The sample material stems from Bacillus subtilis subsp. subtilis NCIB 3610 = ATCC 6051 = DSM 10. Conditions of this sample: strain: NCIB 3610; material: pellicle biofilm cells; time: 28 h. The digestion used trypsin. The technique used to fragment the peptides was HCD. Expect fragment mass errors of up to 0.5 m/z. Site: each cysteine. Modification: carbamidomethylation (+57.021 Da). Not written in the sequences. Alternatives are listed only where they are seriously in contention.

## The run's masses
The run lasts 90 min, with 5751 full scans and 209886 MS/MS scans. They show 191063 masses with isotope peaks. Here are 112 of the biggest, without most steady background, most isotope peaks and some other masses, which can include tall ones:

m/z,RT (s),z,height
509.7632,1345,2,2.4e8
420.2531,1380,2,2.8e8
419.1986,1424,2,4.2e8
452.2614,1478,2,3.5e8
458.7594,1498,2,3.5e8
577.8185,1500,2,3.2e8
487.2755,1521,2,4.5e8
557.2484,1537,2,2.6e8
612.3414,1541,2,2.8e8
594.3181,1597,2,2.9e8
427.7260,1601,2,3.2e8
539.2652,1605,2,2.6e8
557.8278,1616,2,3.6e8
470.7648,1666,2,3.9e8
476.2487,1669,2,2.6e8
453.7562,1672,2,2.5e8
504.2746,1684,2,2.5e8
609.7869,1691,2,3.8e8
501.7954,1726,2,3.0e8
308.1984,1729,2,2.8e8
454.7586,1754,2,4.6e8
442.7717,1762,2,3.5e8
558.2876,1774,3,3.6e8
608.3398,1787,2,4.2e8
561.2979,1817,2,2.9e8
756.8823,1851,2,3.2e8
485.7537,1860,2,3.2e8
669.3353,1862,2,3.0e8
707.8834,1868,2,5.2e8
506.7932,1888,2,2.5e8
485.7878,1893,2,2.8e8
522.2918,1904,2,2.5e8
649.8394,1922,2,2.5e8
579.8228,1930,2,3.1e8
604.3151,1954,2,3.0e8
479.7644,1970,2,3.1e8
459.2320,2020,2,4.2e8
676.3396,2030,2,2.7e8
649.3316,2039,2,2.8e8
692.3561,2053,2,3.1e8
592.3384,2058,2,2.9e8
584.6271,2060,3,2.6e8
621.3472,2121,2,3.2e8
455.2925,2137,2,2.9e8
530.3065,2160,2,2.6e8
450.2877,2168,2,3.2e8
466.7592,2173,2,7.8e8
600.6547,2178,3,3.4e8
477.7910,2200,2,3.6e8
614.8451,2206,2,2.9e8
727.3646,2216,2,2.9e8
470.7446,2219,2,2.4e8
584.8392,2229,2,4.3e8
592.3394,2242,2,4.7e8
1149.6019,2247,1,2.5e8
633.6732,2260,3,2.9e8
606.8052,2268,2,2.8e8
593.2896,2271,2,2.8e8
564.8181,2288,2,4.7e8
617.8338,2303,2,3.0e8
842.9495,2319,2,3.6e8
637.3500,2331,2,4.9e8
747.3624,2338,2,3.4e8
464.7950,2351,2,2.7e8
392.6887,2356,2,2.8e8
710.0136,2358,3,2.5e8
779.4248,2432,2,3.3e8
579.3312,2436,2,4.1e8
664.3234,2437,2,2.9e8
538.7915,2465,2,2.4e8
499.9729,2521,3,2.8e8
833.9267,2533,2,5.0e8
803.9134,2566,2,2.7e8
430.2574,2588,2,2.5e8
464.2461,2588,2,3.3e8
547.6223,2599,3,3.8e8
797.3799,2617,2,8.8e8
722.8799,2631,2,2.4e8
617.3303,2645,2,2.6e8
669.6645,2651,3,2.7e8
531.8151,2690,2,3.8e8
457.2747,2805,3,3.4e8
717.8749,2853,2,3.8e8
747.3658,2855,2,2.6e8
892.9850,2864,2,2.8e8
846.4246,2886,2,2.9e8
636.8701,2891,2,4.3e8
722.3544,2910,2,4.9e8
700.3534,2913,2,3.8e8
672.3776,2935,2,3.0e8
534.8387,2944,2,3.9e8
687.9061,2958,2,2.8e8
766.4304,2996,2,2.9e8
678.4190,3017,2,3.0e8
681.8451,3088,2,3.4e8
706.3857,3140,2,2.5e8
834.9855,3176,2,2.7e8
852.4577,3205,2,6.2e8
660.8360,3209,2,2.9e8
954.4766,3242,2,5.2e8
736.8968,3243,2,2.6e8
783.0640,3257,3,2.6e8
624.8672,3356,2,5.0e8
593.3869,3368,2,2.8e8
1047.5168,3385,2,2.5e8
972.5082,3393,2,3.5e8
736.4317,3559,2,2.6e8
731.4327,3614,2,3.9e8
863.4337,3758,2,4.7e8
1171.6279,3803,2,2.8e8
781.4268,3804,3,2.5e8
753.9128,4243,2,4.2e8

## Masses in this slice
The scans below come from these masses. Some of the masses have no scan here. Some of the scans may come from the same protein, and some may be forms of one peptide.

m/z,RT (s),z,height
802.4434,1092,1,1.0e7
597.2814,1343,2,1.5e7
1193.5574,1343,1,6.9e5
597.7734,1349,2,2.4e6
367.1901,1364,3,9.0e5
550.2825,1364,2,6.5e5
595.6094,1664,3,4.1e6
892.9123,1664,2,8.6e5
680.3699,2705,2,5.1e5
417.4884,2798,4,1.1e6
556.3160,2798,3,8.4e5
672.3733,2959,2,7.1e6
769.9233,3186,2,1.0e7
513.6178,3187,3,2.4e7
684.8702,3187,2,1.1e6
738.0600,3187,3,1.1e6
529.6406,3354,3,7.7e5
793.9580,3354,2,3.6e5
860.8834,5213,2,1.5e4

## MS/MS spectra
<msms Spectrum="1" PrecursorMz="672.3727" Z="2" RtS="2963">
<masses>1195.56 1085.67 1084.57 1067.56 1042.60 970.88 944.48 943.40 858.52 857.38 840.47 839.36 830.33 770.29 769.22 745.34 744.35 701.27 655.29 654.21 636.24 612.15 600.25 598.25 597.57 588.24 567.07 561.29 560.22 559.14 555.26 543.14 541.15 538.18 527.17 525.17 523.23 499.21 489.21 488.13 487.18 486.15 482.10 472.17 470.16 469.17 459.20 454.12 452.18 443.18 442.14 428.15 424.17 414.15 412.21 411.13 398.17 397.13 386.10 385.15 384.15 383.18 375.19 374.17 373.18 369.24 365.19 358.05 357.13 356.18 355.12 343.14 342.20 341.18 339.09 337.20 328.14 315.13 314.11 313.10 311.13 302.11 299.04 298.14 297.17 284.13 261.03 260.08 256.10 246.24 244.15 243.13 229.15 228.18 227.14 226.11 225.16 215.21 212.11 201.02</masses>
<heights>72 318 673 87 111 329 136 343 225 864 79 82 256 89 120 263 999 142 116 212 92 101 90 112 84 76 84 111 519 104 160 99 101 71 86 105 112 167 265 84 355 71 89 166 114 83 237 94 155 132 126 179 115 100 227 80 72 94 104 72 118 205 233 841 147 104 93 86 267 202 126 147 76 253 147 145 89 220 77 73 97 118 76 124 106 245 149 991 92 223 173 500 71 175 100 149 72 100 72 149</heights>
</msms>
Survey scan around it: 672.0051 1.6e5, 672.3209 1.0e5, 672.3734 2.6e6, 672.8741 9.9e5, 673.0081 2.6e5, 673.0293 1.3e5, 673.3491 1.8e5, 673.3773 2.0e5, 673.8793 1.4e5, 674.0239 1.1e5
Fragment ions: 246.24 is y(2), 375.19 is y(3), 489.21 is y(4), 560.22 is y(5), 337.20 is y(6) 2+, 744.35 is y(7), 857.38 is y(8), 1084.57 is y(10), 260.08 is b(2), 374.17 is b(3), 487.18 is b(4), 600.25 is b(5), 472.17 is y(4)-NH3, 1067.56 is y(10)-NH3, 1195.56 is y(11)-NH3, 243.13 is b(2)-NH3, 356.18 is b(3)-H2O, 469.17 is b(4)-H2O, 470.16 is b(4)-NH3, 459.20 is a(4), 357.13 is b(3)-NH3 or y(3)-H2O, 488.13 is b(4) M+1, 561.29 is y(5) M+1, 745.34 is y(7) M+1, 858.52 is y(8) M+1, 1085.67 is y(10) M+1
Ranked matches:
- MQNLLAIANEVK [almost certain, 99%]
From: Uncharacterized protein YdbB (ydbB, P96597)

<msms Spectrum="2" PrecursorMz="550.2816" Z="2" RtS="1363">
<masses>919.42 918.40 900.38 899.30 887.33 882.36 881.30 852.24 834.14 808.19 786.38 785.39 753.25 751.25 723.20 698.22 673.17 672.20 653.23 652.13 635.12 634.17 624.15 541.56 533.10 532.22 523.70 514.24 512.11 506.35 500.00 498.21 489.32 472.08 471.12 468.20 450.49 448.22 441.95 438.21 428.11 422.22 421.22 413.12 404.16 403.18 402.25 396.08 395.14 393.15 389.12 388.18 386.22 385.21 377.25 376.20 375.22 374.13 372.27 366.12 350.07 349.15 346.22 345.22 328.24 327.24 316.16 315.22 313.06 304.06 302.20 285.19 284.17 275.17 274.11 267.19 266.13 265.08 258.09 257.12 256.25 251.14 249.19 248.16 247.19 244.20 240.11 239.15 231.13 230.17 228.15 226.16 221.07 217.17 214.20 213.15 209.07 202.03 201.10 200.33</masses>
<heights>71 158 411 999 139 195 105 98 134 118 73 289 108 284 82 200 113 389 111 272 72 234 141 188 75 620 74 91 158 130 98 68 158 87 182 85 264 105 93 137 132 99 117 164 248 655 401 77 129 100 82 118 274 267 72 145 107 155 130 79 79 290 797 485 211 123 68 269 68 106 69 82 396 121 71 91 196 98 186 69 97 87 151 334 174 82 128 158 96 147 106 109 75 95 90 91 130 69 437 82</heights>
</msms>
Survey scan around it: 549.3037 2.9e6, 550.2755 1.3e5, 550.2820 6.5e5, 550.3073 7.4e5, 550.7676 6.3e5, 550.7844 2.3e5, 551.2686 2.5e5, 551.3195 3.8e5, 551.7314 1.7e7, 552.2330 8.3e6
Fragment ions: 284.17 is y(2), 413.12 is y(3), 672.20 is y(5), 785.39 is y(6), 899.30 is y(7), 201.10 is b(2), 315.22 is b(3), 266.13 is y(2)-H2O, 882.36 is y(7)-NH3, 541.56 is precursor-H2O 2+, 673.17 is y(5) M+1, 786.38 is y(6) M+1, 900.38 is y(7) M+1
Ranked matches:
- TVNLCVEHK [almost certain, 99%]
From: Uncharacterized protein YdbB (ydbB, P96597)

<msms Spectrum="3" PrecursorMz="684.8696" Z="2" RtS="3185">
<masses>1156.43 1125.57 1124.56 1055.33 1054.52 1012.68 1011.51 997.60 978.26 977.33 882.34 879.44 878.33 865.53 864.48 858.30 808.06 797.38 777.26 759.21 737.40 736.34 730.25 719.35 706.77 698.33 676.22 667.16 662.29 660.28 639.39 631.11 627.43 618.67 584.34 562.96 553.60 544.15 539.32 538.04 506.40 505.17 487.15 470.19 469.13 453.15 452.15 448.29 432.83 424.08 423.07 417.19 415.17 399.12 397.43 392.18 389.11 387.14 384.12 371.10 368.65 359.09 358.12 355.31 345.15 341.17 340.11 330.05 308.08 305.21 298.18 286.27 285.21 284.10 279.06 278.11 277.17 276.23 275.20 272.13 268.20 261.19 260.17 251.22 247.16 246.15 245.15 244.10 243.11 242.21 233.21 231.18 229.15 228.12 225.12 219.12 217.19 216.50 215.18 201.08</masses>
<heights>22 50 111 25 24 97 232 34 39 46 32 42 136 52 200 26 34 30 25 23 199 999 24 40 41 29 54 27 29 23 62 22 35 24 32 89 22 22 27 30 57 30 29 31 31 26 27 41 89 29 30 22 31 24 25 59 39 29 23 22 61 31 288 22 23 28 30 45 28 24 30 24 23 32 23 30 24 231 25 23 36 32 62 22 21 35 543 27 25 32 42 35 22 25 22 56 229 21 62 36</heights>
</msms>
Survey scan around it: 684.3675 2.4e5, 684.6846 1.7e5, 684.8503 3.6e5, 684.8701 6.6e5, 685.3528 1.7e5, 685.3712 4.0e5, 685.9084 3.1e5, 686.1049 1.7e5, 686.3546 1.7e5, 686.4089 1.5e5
Fragment ions: 469.13 is y(3), 639.39 is y(5), 736.34 is y(6), 864.48 is y(7), 432.83 is y(7) 2+, 1011.51 is y(8), 1124.56 is y(9), 562.96 is y(9) 2+, 245.15 is b(2), 358.12 is b(3), 505.17 is b(4), 730.25 is b(6), 452.15 is y(3)-NH3, 719.35 is y(6)-NH3, 340.11 is b(3)-H2O, 487.15 is b(4)-H2O, 217.19 is a(2), 330.05 is a(3), 359.09 is b(3) M+1, 737.40 is y(6) M+1, 865.53 is y(7) M+1, 1012.68 is y(8) M+1, 1125.57 is y(9) M+1
Ranked matches:
- DEIFKPGLFFR [almost certain, 99%]
From: Phosphoribosylamine--glycine ligase (purD, P12039)

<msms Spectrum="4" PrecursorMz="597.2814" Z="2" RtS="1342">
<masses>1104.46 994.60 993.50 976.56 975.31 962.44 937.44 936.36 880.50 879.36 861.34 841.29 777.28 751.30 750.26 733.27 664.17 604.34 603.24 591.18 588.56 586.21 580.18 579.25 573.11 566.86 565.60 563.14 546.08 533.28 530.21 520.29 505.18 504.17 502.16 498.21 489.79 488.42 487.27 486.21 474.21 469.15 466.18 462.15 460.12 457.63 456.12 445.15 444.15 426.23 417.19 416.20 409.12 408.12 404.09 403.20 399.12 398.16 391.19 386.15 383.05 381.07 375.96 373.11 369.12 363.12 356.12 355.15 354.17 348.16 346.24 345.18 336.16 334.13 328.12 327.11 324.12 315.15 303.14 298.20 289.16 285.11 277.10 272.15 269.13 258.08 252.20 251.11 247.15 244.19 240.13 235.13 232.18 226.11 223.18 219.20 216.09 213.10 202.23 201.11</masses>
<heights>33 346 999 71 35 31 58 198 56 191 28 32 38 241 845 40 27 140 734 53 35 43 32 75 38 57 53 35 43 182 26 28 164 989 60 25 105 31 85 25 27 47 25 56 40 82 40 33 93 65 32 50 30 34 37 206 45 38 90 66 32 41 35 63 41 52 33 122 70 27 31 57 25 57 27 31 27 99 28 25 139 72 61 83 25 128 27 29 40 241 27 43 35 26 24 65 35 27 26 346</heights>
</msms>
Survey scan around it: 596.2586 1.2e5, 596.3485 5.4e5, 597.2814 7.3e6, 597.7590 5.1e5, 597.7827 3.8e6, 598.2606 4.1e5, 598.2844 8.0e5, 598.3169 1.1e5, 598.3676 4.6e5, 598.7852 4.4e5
Fragment ions: 232.18 is y(2), 289.16 is y(3), 403.20 is y(4), 504.17 is y(5), 603.24 is y(6), 750.26 is y(7), 879.36 is y(8), 936.36 is y(9), 993.50 is y(10), 201.11 is b(2), 258.08 is b(3), 315.15 is b(4), 444.15 is b(5), 591.18 is b(6), 962.44 is b(10), 272.15 is y(3)-NH3, 386.15 is y(4)-NH3, 486.21 is y(5)-H2O, 487.27 is y(5)-NH3, 1104.46 is y(11)-H2O, 240.13 is b(3)-H2O, 426.23 is b(5)-H2O, 416.20 is a(5), 404.09 is y(4) M+1, 445.15 is b(5) M+1, 488.42 is y(5)-NH3 M+1, 505.18 is y(5) M+1, 604.34 is y(6) M+1, 751.30 is y(7) M+1, 880.50 is y(8) M+1, 937.44 is y(9) M+1, 994.60 is y(10) M+1
Ranked matches:
- AEGGEFVTNGGR [almost certain, 99%]
From: Phosphoribosylamine--glycine ligase (purD, P12039)

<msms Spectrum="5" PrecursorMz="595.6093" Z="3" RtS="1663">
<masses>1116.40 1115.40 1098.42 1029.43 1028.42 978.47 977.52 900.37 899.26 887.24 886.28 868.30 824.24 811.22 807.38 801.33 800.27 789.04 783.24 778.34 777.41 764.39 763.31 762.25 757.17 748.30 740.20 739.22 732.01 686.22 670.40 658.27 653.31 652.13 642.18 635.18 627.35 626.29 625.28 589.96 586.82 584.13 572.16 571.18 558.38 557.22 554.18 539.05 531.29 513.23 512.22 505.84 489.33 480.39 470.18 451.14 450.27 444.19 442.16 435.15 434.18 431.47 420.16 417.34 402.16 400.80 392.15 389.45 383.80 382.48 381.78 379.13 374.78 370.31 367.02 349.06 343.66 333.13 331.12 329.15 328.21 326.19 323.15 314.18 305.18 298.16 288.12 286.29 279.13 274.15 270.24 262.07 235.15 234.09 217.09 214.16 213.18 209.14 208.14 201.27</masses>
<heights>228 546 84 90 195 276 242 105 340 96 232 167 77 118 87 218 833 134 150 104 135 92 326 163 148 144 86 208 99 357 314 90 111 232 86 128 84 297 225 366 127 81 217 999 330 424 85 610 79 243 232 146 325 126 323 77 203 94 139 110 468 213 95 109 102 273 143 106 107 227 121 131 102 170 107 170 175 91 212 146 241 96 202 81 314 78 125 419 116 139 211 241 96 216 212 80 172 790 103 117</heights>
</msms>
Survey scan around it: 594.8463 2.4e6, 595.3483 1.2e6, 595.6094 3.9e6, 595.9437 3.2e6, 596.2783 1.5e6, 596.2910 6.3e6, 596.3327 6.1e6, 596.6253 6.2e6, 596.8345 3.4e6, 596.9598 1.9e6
Fragment ions: 274.15 is y(2), 434.18 is y(3), 571.18 is y(4), 286.29 is y(4) 2+, 686.22 is y(5), 800.27 is y(6), 899.26 is y(7), 450.27 is y(7) 2+, 1028.42 is y(8), 1115.40 is y(9), 658.27 is y(11) 2+, 732.01 is y(12) 2+, 789.04 is y(13) 2+, 824.24 is y(14) 2+, 209.14 is b(2), 323.15 is b(3), 470.18 is b(4), 557.22 is b(5), 279.13 is b(5) 2+, 670.40 is b(6), 379.13 is b(7) 2+, 886.28 is b(8), 554.18 is y(4)-NH3, 783.24 is y(6)-NH3, 868.30 is b(8)-H2O, 435.15 is y(3) M+1, 572.16 is y(4) M+1, 801.33 is y(6) M+1, 887.24 is b(8) M+1, 900.37 is y(7) M+1, 1029.43 is y(8) M+1, 1116.40 is y(9) M+1
Ranked matches:
- HANFSISEVNDHCVR [almost certain, 99%]
From: Uncharacterized protein YdbB (ydbB, P96597)

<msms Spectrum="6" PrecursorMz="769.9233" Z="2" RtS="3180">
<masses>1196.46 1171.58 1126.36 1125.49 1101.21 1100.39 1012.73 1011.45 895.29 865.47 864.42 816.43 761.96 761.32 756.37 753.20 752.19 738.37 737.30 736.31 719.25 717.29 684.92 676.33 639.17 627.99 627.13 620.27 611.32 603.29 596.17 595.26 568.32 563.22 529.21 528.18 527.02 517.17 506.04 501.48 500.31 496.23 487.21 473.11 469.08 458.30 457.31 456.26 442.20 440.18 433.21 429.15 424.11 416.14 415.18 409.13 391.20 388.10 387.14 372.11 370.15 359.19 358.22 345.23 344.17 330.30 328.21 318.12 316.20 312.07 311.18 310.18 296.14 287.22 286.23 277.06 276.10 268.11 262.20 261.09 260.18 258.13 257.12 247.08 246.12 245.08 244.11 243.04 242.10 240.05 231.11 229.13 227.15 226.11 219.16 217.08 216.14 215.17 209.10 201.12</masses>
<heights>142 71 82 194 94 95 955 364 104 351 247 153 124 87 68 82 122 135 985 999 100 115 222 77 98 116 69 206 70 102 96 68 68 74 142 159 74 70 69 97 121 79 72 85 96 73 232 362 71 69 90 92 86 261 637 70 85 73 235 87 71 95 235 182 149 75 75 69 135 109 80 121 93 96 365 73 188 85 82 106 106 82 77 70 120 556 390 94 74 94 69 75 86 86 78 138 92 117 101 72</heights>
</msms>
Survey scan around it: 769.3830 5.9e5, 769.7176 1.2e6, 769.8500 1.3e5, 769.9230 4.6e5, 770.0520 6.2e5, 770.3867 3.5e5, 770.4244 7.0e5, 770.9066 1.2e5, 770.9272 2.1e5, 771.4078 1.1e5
Relative to scan 3, this peptide measures about 170.11 Da heavier. The two peak together, so the shorter may have broken off the longer in the ion source. Shared peaks include that scan's y(3), y(5), y(6), y(7) and y(8). Shifted by that mass: that scan's b(2) to 415.18 (b(4) here), b(3) to 528.18 (b(5) here).
Fragment ions: 469.08 is y(3), 639.17 is y(5), 736.31 is y(6), 864.42 is y(7), 1011.45 is y(8), 684.92 is y(11) 2+, 286.23 is b(3), 415.18 is b(4), 528.18 is b(5), 268.11 is b(3)-H2O, 258.13 is a(3), 387.14 is a(4)
Ranked matches:
- AVDEIFKPGLFFR [almost certain, 99%]
From: Phosphoribosylamine--glycine ligase (purD, P12039)

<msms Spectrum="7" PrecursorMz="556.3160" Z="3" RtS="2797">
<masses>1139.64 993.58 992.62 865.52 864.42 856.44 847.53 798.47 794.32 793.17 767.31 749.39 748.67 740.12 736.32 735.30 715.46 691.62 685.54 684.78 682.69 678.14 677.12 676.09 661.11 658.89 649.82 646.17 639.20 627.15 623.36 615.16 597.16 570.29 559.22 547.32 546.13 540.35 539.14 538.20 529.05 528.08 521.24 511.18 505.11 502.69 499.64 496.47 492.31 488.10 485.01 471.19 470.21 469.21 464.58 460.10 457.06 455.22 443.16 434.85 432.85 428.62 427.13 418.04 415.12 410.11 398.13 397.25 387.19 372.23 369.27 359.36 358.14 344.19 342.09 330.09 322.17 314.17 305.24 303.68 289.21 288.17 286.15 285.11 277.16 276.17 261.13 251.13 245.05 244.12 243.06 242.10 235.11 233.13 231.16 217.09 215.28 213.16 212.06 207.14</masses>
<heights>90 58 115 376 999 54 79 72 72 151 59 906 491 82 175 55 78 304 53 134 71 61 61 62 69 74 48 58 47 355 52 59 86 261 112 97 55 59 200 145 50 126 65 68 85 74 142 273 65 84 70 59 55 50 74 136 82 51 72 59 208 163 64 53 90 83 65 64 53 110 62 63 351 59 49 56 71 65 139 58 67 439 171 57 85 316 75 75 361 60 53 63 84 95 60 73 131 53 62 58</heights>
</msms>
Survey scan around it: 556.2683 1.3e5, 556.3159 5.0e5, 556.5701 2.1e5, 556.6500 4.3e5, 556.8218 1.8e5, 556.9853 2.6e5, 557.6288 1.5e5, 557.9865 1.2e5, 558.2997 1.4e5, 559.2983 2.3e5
Against scan 6, the neutral mass is about 128.09 Da heavier. Shared peaks include that scan's b(4) and b(5). Shifted by that mass: scan 6's y(3) to 597.16 (y(4) here), y(5) to 767.31 (y(6) here), y(6) to 864.42 (y(7) here), y(7) to 992.62 (y(8) here), y(8) to 1139.64 (y(9) here).
Fragment ions: 597.16 is y(4), 767.31 is y(6), 864.42 is y(7), 432.85 is y(7) 2+, 992.62 is y(8), 1139.64 is y(9), 570.29 is y(9) 2+, 627.15 is y(10) 2+, 691.62 is y(11) 2+, 748.67 is y(12) 2+, 499.64 is y(12) 3+, 798.47 is y(13) 2+, 415.12 is b(4), 528.08 is b(5), 286.15 is b(3) or y(2)-NH3, 529.05 is b(5) M+1, 865.52 is y(7) M+1, 993.58 is y(8) M+1
Ranked matches:
- AVDEIFKPGLFFRK [almost certain, 99%]
From: Phosphoribosylamine--glycine ligase (purD, P12039)

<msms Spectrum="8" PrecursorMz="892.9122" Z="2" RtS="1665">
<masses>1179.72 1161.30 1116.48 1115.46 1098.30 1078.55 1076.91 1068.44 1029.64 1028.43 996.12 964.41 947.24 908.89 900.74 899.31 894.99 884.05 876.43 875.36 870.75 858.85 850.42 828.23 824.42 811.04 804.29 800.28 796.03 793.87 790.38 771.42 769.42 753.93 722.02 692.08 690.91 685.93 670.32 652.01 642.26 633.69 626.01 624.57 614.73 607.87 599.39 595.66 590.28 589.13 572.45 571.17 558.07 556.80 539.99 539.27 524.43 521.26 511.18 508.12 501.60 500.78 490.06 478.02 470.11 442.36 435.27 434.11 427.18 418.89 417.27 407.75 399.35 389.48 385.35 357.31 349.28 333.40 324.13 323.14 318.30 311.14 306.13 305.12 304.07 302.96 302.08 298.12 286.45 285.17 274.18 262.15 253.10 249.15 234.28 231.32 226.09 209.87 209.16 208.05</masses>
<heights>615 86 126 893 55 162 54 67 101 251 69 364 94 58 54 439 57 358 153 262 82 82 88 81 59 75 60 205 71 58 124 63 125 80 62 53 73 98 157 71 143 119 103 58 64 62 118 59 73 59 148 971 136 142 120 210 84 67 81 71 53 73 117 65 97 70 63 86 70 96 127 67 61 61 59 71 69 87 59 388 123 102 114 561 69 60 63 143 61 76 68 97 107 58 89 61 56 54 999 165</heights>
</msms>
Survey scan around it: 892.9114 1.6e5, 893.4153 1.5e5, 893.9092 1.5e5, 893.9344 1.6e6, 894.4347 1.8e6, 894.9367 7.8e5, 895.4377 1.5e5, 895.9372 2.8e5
Same neutral mass as scan 5, in a different charge state and at about the same time. The peaks in common include that scan's y(2), y(3), y(4), y(6), y(7), y(8), y(9) and y(14) 2+.
Fragment ions: 274.18 is y(2), 434.11 is y(3), 571.17 is y(4), 800.28 is y(6), 899.31 is y(7), 1028.43 is y(8), 1115.46 is y(9), 614.73 is y(10) 2+, 824.42 is y(14) 2+, 209.16 is b(2), 323.14 is b(3), 470.11 is b(4), 670.32 is b(6), 305.12 is b(3)-H2O, 539.27 is b(5)-H2O, 642.26 is a(6), 884.05 is precursor-H2O 2+, 1116.48 is y(9) M+1
Ranked matches:
- HANFSISEVNDHCVR [almost certain, 99%]
From: Uncharacterized protein YdbB (ydbB, P96597)

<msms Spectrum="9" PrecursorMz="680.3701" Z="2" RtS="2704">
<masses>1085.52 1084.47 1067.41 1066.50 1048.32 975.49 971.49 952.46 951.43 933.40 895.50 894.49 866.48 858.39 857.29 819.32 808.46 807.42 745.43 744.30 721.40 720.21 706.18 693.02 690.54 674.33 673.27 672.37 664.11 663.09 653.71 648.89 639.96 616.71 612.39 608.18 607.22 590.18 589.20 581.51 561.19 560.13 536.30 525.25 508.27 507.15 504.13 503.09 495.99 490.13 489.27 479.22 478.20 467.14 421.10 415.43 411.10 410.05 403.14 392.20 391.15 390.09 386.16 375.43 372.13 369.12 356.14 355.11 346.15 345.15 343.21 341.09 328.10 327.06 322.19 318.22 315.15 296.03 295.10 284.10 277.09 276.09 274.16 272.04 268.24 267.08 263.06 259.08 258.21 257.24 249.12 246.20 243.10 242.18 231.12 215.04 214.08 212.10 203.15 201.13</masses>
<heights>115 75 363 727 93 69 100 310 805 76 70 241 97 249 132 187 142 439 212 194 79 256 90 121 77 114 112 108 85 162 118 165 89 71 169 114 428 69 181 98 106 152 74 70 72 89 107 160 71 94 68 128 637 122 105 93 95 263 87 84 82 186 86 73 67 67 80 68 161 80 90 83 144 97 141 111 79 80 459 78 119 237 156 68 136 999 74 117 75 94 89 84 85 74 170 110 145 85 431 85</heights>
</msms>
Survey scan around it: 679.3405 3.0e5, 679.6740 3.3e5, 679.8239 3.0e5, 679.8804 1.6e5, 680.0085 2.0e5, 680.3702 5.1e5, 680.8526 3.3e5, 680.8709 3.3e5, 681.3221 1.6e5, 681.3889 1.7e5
Compared with scan 1, the neutral mass is about 15.99 Da heavier. The peaks in common include scan 1's y(2), y(3), y(4), y(5), y(7), y(8) and y(10). Moved by the same mass: scan 1's b(2) to 276.09, b(3) to 390.09, b(4) to 503.09.
Fragment ions: 246.20 is y(2), 375.43 is y(3), 489.27 is y(4), 560.13 is y(5), 673.27 is y(6), 744.30 is y(7), 857.29 is y(8), 1084.47 is y(10), 607.22 is y(11) 2+, 276.09 is b(2), 390.09 is b(3), 503.09 is b(4), 259.08 is b(2)-NH3, 372.13 is b(3)-H2O
Ranked matches:
- M[+15.9949]QNLLAIANEVK [almost certain, 99%]
From: Uncharacterized protein YdbB (ydbB, P96597)

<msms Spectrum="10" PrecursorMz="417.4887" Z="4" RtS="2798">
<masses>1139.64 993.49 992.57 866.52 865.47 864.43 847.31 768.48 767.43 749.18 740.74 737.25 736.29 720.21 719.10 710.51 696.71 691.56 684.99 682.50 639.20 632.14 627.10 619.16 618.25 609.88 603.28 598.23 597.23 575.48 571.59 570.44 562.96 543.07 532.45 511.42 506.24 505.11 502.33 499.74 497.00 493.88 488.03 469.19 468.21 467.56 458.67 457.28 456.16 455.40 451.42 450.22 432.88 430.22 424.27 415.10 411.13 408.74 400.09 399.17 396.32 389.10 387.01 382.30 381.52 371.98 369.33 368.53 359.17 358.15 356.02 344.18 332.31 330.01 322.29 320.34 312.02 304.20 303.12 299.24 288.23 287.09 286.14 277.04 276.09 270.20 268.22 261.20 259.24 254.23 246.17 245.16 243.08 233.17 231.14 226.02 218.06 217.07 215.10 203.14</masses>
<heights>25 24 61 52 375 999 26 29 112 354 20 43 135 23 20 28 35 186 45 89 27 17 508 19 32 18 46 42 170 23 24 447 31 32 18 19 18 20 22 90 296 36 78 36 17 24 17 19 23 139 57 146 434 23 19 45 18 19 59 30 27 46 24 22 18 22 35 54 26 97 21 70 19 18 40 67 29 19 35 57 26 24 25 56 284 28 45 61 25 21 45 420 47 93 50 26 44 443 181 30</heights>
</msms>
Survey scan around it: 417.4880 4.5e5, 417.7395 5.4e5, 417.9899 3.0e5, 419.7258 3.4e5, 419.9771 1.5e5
Same neutral mass as scan 7, in a different charge state and at about the same time. Shared peaks include scan 7's y(7), y(7) 2+, y(8), y(9), y(9) 2+, y(10) 2+, y(11) 2+ and y(12) 3+.
Fragment ions: 303.12 is y(2), 450.22 is y(3), 597.23 is y(4), 710.51 is y(5), 767.43 is y(6), 864.43 is y(7), 432.88 is y(7) 2+, 992.57 is y(8), 497.00 is y(8) 2+, 1139.64 is y(9), 570.44 is y(9) 2+, 627.10 is y(10) 2+, 691.56 is y(11) 2+, 749.18 is y(12) 2+, 499.74 is y(12) 3+, 415.10 is b(4), 682.50 is y(11)-H2O 2+, 451.42 is y(3) M+1, 598.23 is y(4) M+1, 768.48 is y(6) M+1, 865.47 is y(7) M+1, 993.49 is y(8) M+1
Ranked matches:
- AVDEIFKPGLFFRK [almost certain, 99%]
From: Phosphoribosylamine--glycine ligase (purD, P12039)

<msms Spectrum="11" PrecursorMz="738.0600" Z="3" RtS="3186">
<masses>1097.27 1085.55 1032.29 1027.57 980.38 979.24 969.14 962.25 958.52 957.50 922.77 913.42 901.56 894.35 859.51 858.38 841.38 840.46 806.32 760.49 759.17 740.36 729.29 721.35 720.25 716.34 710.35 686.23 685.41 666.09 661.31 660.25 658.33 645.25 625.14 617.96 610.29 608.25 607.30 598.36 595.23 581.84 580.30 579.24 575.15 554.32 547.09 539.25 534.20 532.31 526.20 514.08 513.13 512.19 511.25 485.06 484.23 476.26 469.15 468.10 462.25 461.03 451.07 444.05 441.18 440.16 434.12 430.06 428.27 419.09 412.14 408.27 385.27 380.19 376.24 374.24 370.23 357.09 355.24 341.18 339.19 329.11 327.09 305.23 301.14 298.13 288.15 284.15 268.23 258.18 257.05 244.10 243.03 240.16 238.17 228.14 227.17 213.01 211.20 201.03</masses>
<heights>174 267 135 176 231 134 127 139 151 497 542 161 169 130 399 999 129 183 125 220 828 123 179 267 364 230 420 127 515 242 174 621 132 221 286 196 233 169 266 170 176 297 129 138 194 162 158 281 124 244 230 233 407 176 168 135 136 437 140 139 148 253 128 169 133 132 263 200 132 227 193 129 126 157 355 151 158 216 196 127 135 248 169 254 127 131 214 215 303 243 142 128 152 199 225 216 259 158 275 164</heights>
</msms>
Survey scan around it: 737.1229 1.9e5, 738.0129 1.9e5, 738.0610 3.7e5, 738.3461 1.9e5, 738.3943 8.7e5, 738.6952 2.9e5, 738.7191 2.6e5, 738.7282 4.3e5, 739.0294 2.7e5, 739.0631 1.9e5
Fragment ions: 376.24 is y(4), 660.25 is y(6), 759.17 is y(7), 858.38 is y(8), 957.50 is y(9), 1085.55 is y(10), 658.33 is y(12) 2+, 922.77 is y(18) 2+, 979.24 is y(19) 2+, 1027.57 is y(20) 2+, 685.41 is y(20) 3+, 513.13 is b(6) or y(5), 661.31 is y(6) M+1, 859.51 is y(8) M+1, 958.52 is y(9) M+1
Ranked matches:
- GTPIGSLAAETEQVVVFHAGTK [almost certain, 99%]
From: Phosphoribosylamine--glycine ligase (purD, P12039)

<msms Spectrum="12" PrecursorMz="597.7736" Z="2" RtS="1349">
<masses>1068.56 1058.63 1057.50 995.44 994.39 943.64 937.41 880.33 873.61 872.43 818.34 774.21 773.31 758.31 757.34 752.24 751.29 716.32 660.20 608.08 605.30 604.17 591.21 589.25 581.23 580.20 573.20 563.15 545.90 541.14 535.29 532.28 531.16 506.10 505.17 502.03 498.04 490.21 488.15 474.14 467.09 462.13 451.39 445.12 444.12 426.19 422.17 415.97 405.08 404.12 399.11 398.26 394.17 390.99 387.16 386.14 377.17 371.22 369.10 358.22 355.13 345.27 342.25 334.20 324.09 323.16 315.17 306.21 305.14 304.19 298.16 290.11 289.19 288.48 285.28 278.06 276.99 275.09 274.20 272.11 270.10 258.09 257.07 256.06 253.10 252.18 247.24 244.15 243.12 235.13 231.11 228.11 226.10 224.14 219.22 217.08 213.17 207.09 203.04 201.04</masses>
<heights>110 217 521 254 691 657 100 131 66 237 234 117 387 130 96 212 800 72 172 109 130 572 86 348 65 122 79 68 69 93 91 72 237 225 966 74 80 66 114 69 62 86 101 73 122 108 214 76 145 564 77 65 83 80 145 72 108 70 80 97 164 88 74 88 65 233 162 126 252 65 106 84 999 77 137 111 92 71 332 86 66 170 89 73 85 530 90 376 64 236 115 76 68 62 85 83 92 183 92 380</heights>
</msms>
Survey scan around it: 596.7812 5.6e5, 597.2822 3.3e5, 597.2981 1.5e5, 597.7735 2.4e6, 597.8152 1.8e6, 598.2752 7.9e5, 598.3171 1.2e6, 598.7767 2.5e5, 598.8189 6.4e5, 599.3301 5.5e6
Against scan 4, this peptide measures about 0.98 Da heavier. The peaks in common include that scan's b(2), b(3), b(4), b(5), b(6) and y(3).
Fragment ions: 289.19 is y(3), 404.12 is y(4), 505.17 is y(5), 604.17 is y(6), 751.29 is y(7), 880.33 is y(8), 937.41 is y(9), 994.39 is y(10), 201.04 is b(2), 258.09 is b(3), 315.17 is b(4), 444.12 is b(5), 591.21 is b(6), 272.11 is y(3)-NH3, 386.14 is y(4)-H2O, 488.15 is y(5)-NH3, 426.19 is b(5)-H2O, 573.20 is b(6)-H2O, 773.31 is b(8)-H2O, 563.15 is a(6), 589.25 is precursor-H2O 2+, 405.08 is y(4) M+1, 506.10 is y(5) M+1, 605.30 is y(6) M+1, 752.24 is y(7) M+1, 774.21 is b(8)-H2O M+1, 995.44 is y(10) M+1
Ranked matches:
- AEGGEFVTN[+0.9840]GGR [highly likely, 95%]
From: Phosphoribosylamine--glycine ligase (purD, P12039)

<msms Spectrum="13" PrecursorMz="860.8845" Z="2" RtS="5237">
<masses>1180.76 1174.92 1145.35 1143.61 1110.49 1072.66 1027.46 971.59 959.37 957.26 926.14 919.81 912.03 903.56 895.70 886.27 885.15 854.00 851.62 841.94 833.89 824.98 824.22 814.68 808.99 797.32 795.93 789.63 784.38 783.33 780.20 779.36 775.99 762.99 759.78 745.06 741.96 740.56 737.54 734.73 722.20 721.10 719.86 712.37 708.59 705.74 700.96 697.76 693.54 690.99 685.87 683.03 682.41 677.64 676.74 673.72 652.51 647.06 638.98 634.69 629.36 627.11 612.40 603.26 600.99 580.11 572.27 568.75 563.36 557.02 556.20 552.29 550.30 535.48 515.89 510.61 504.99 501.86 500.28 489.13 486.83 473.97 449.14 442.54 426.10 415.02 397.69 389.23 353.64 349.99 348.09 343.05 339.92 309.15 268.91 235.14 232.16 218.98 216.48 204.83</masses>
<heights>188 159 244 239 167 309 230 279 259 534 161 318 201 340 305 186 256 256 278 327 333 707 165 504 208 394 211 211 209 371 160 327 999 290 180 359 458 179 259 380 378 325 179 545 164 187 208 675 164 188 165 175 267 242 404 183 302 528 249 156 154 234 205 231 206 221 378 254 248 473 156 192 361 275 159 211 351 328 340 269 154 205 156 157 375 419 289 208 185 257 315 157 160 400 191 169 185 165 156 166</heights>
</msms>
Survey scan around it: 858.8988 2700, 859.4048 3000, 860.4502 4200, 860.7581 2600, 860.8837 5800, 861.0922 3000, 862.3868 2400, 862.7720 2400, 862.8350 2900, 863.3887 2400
Fragment ions: nothing assigned
Ranked matches: unknown

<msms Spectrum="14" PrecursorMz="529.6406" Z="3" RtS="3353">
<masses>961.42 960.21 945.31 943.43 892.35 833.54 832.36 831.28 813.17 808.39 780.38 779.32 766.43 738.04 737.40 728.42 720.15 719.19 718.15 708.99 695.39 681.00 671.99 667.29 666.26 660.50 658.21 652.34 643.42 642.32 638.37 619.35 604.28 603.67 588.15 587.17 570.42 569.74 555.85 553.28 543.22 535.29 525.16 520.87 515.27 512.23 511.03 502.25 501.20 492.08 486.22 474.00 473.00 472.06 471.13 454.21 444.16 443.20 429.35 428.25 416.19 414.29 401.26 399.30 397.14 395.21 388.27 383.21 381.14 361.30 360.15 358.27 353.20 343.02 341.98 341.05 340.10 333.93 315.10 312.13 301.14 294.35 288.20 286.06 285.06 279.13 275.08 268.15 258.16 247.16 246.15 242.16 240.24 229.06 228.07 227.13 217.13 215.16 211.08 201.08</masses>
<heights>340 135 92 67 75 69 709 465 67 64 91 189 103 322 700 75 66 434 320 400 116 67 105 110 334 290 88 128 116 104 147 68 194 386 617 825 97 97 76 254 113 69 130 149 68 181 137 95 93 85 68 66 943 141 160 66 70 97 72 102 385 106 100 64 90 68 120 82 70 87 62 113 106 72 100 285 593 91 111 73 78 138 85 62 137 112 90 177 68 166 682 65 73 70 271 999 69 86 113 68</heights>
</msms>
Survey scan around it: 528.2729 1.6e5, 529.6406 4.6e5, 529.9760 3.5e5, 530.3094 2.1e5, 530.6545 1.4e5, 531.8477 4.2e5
Fragment ions: 279.13 is y(2), 416.19 is y(3), 553.28 is y(4), 666.26 is y(5), 779.32 is y(6), 511.03 is y(8) 2+, 603.67 is y(10) 2+, 660.50 is y(11) 2+, 708.99 is y(12) 2+, 473.00 is y(12) 3+, 737.40 is y(13) 2+, 268.15 is b(3), 381.14 is b(4), 695.39 is b(7), 808.39 is b(8), 535.29 is y(4)-H2O, 240.24 is a(3), 353.20 is a(4), 667.29 is y(5) M+1, 780.38 is y(6) M+1
Ranked matches:
- IGPLGEQLILHHFL [almost certain, 99%]
From: Uncharacterized N-acetyltransferase YbbJ (ybbJ, Q45583)

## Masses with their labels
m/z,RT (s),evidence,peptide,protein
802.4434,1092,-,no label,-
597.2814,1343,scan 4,AEGGEFVTNGGR,purD
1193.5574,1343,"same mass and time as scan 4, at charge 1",AEGGEFVTNGGR,purD
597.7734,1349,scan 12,AEGGEFVTN[+0.9840]GGR,purD
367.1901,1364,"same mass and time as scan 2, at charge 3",TVNLCVEHK,ydbB
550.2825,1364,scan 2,TVNLCVEHK,ydbB
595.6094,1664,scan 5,HANFSISEVNDHCVR,ydbB
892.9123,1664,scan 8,HANFSISEVNDHCVR,ydbB
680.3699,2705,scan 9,M[+15.9949]QNLLAIANEVK,ydbB
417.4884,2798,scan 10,AVDEIFKPGLFFRK,purD
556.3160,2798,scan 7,AVDEIFKPGLFFRK,purD
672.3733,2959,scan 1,MQNLLAIANEVK,ydbB
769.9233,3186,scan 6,AVDEIFKPGLFFR,purD
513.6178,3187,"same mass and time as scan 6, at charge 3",AVDEIFKPGLFFR,purD
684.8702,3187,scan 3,DEIFKPGLFFR,purD
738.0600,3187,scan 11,GTPIGSLAAETEQVVVFHAGTK,purD
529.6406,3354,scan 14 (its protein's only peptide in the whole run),IGPLGEQLILHHFL,ybbJ (rests on one peptide)
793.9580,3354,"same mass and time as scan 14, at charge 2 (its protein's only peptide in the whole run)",IGPLGEQLILHHFL,ybbJ (rests on one peptide)
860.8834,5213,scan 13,no label,-

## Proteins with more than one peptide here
- Scans 1, 2, 5, 8 and 9: 3 peptides of Uncharacterized protein YdbB (ydbB, P96597). These scans cover residues 4-15, 18-32 and 93-101 of its 113 residues.
- Scans 3, 4, 6, 7, 10, 11 and 12: 5 peptides of Phosphoribosylamine--glycine ligase (purD, P12039). These scans cover residues 343-376 and 397-410 of its 422 residues.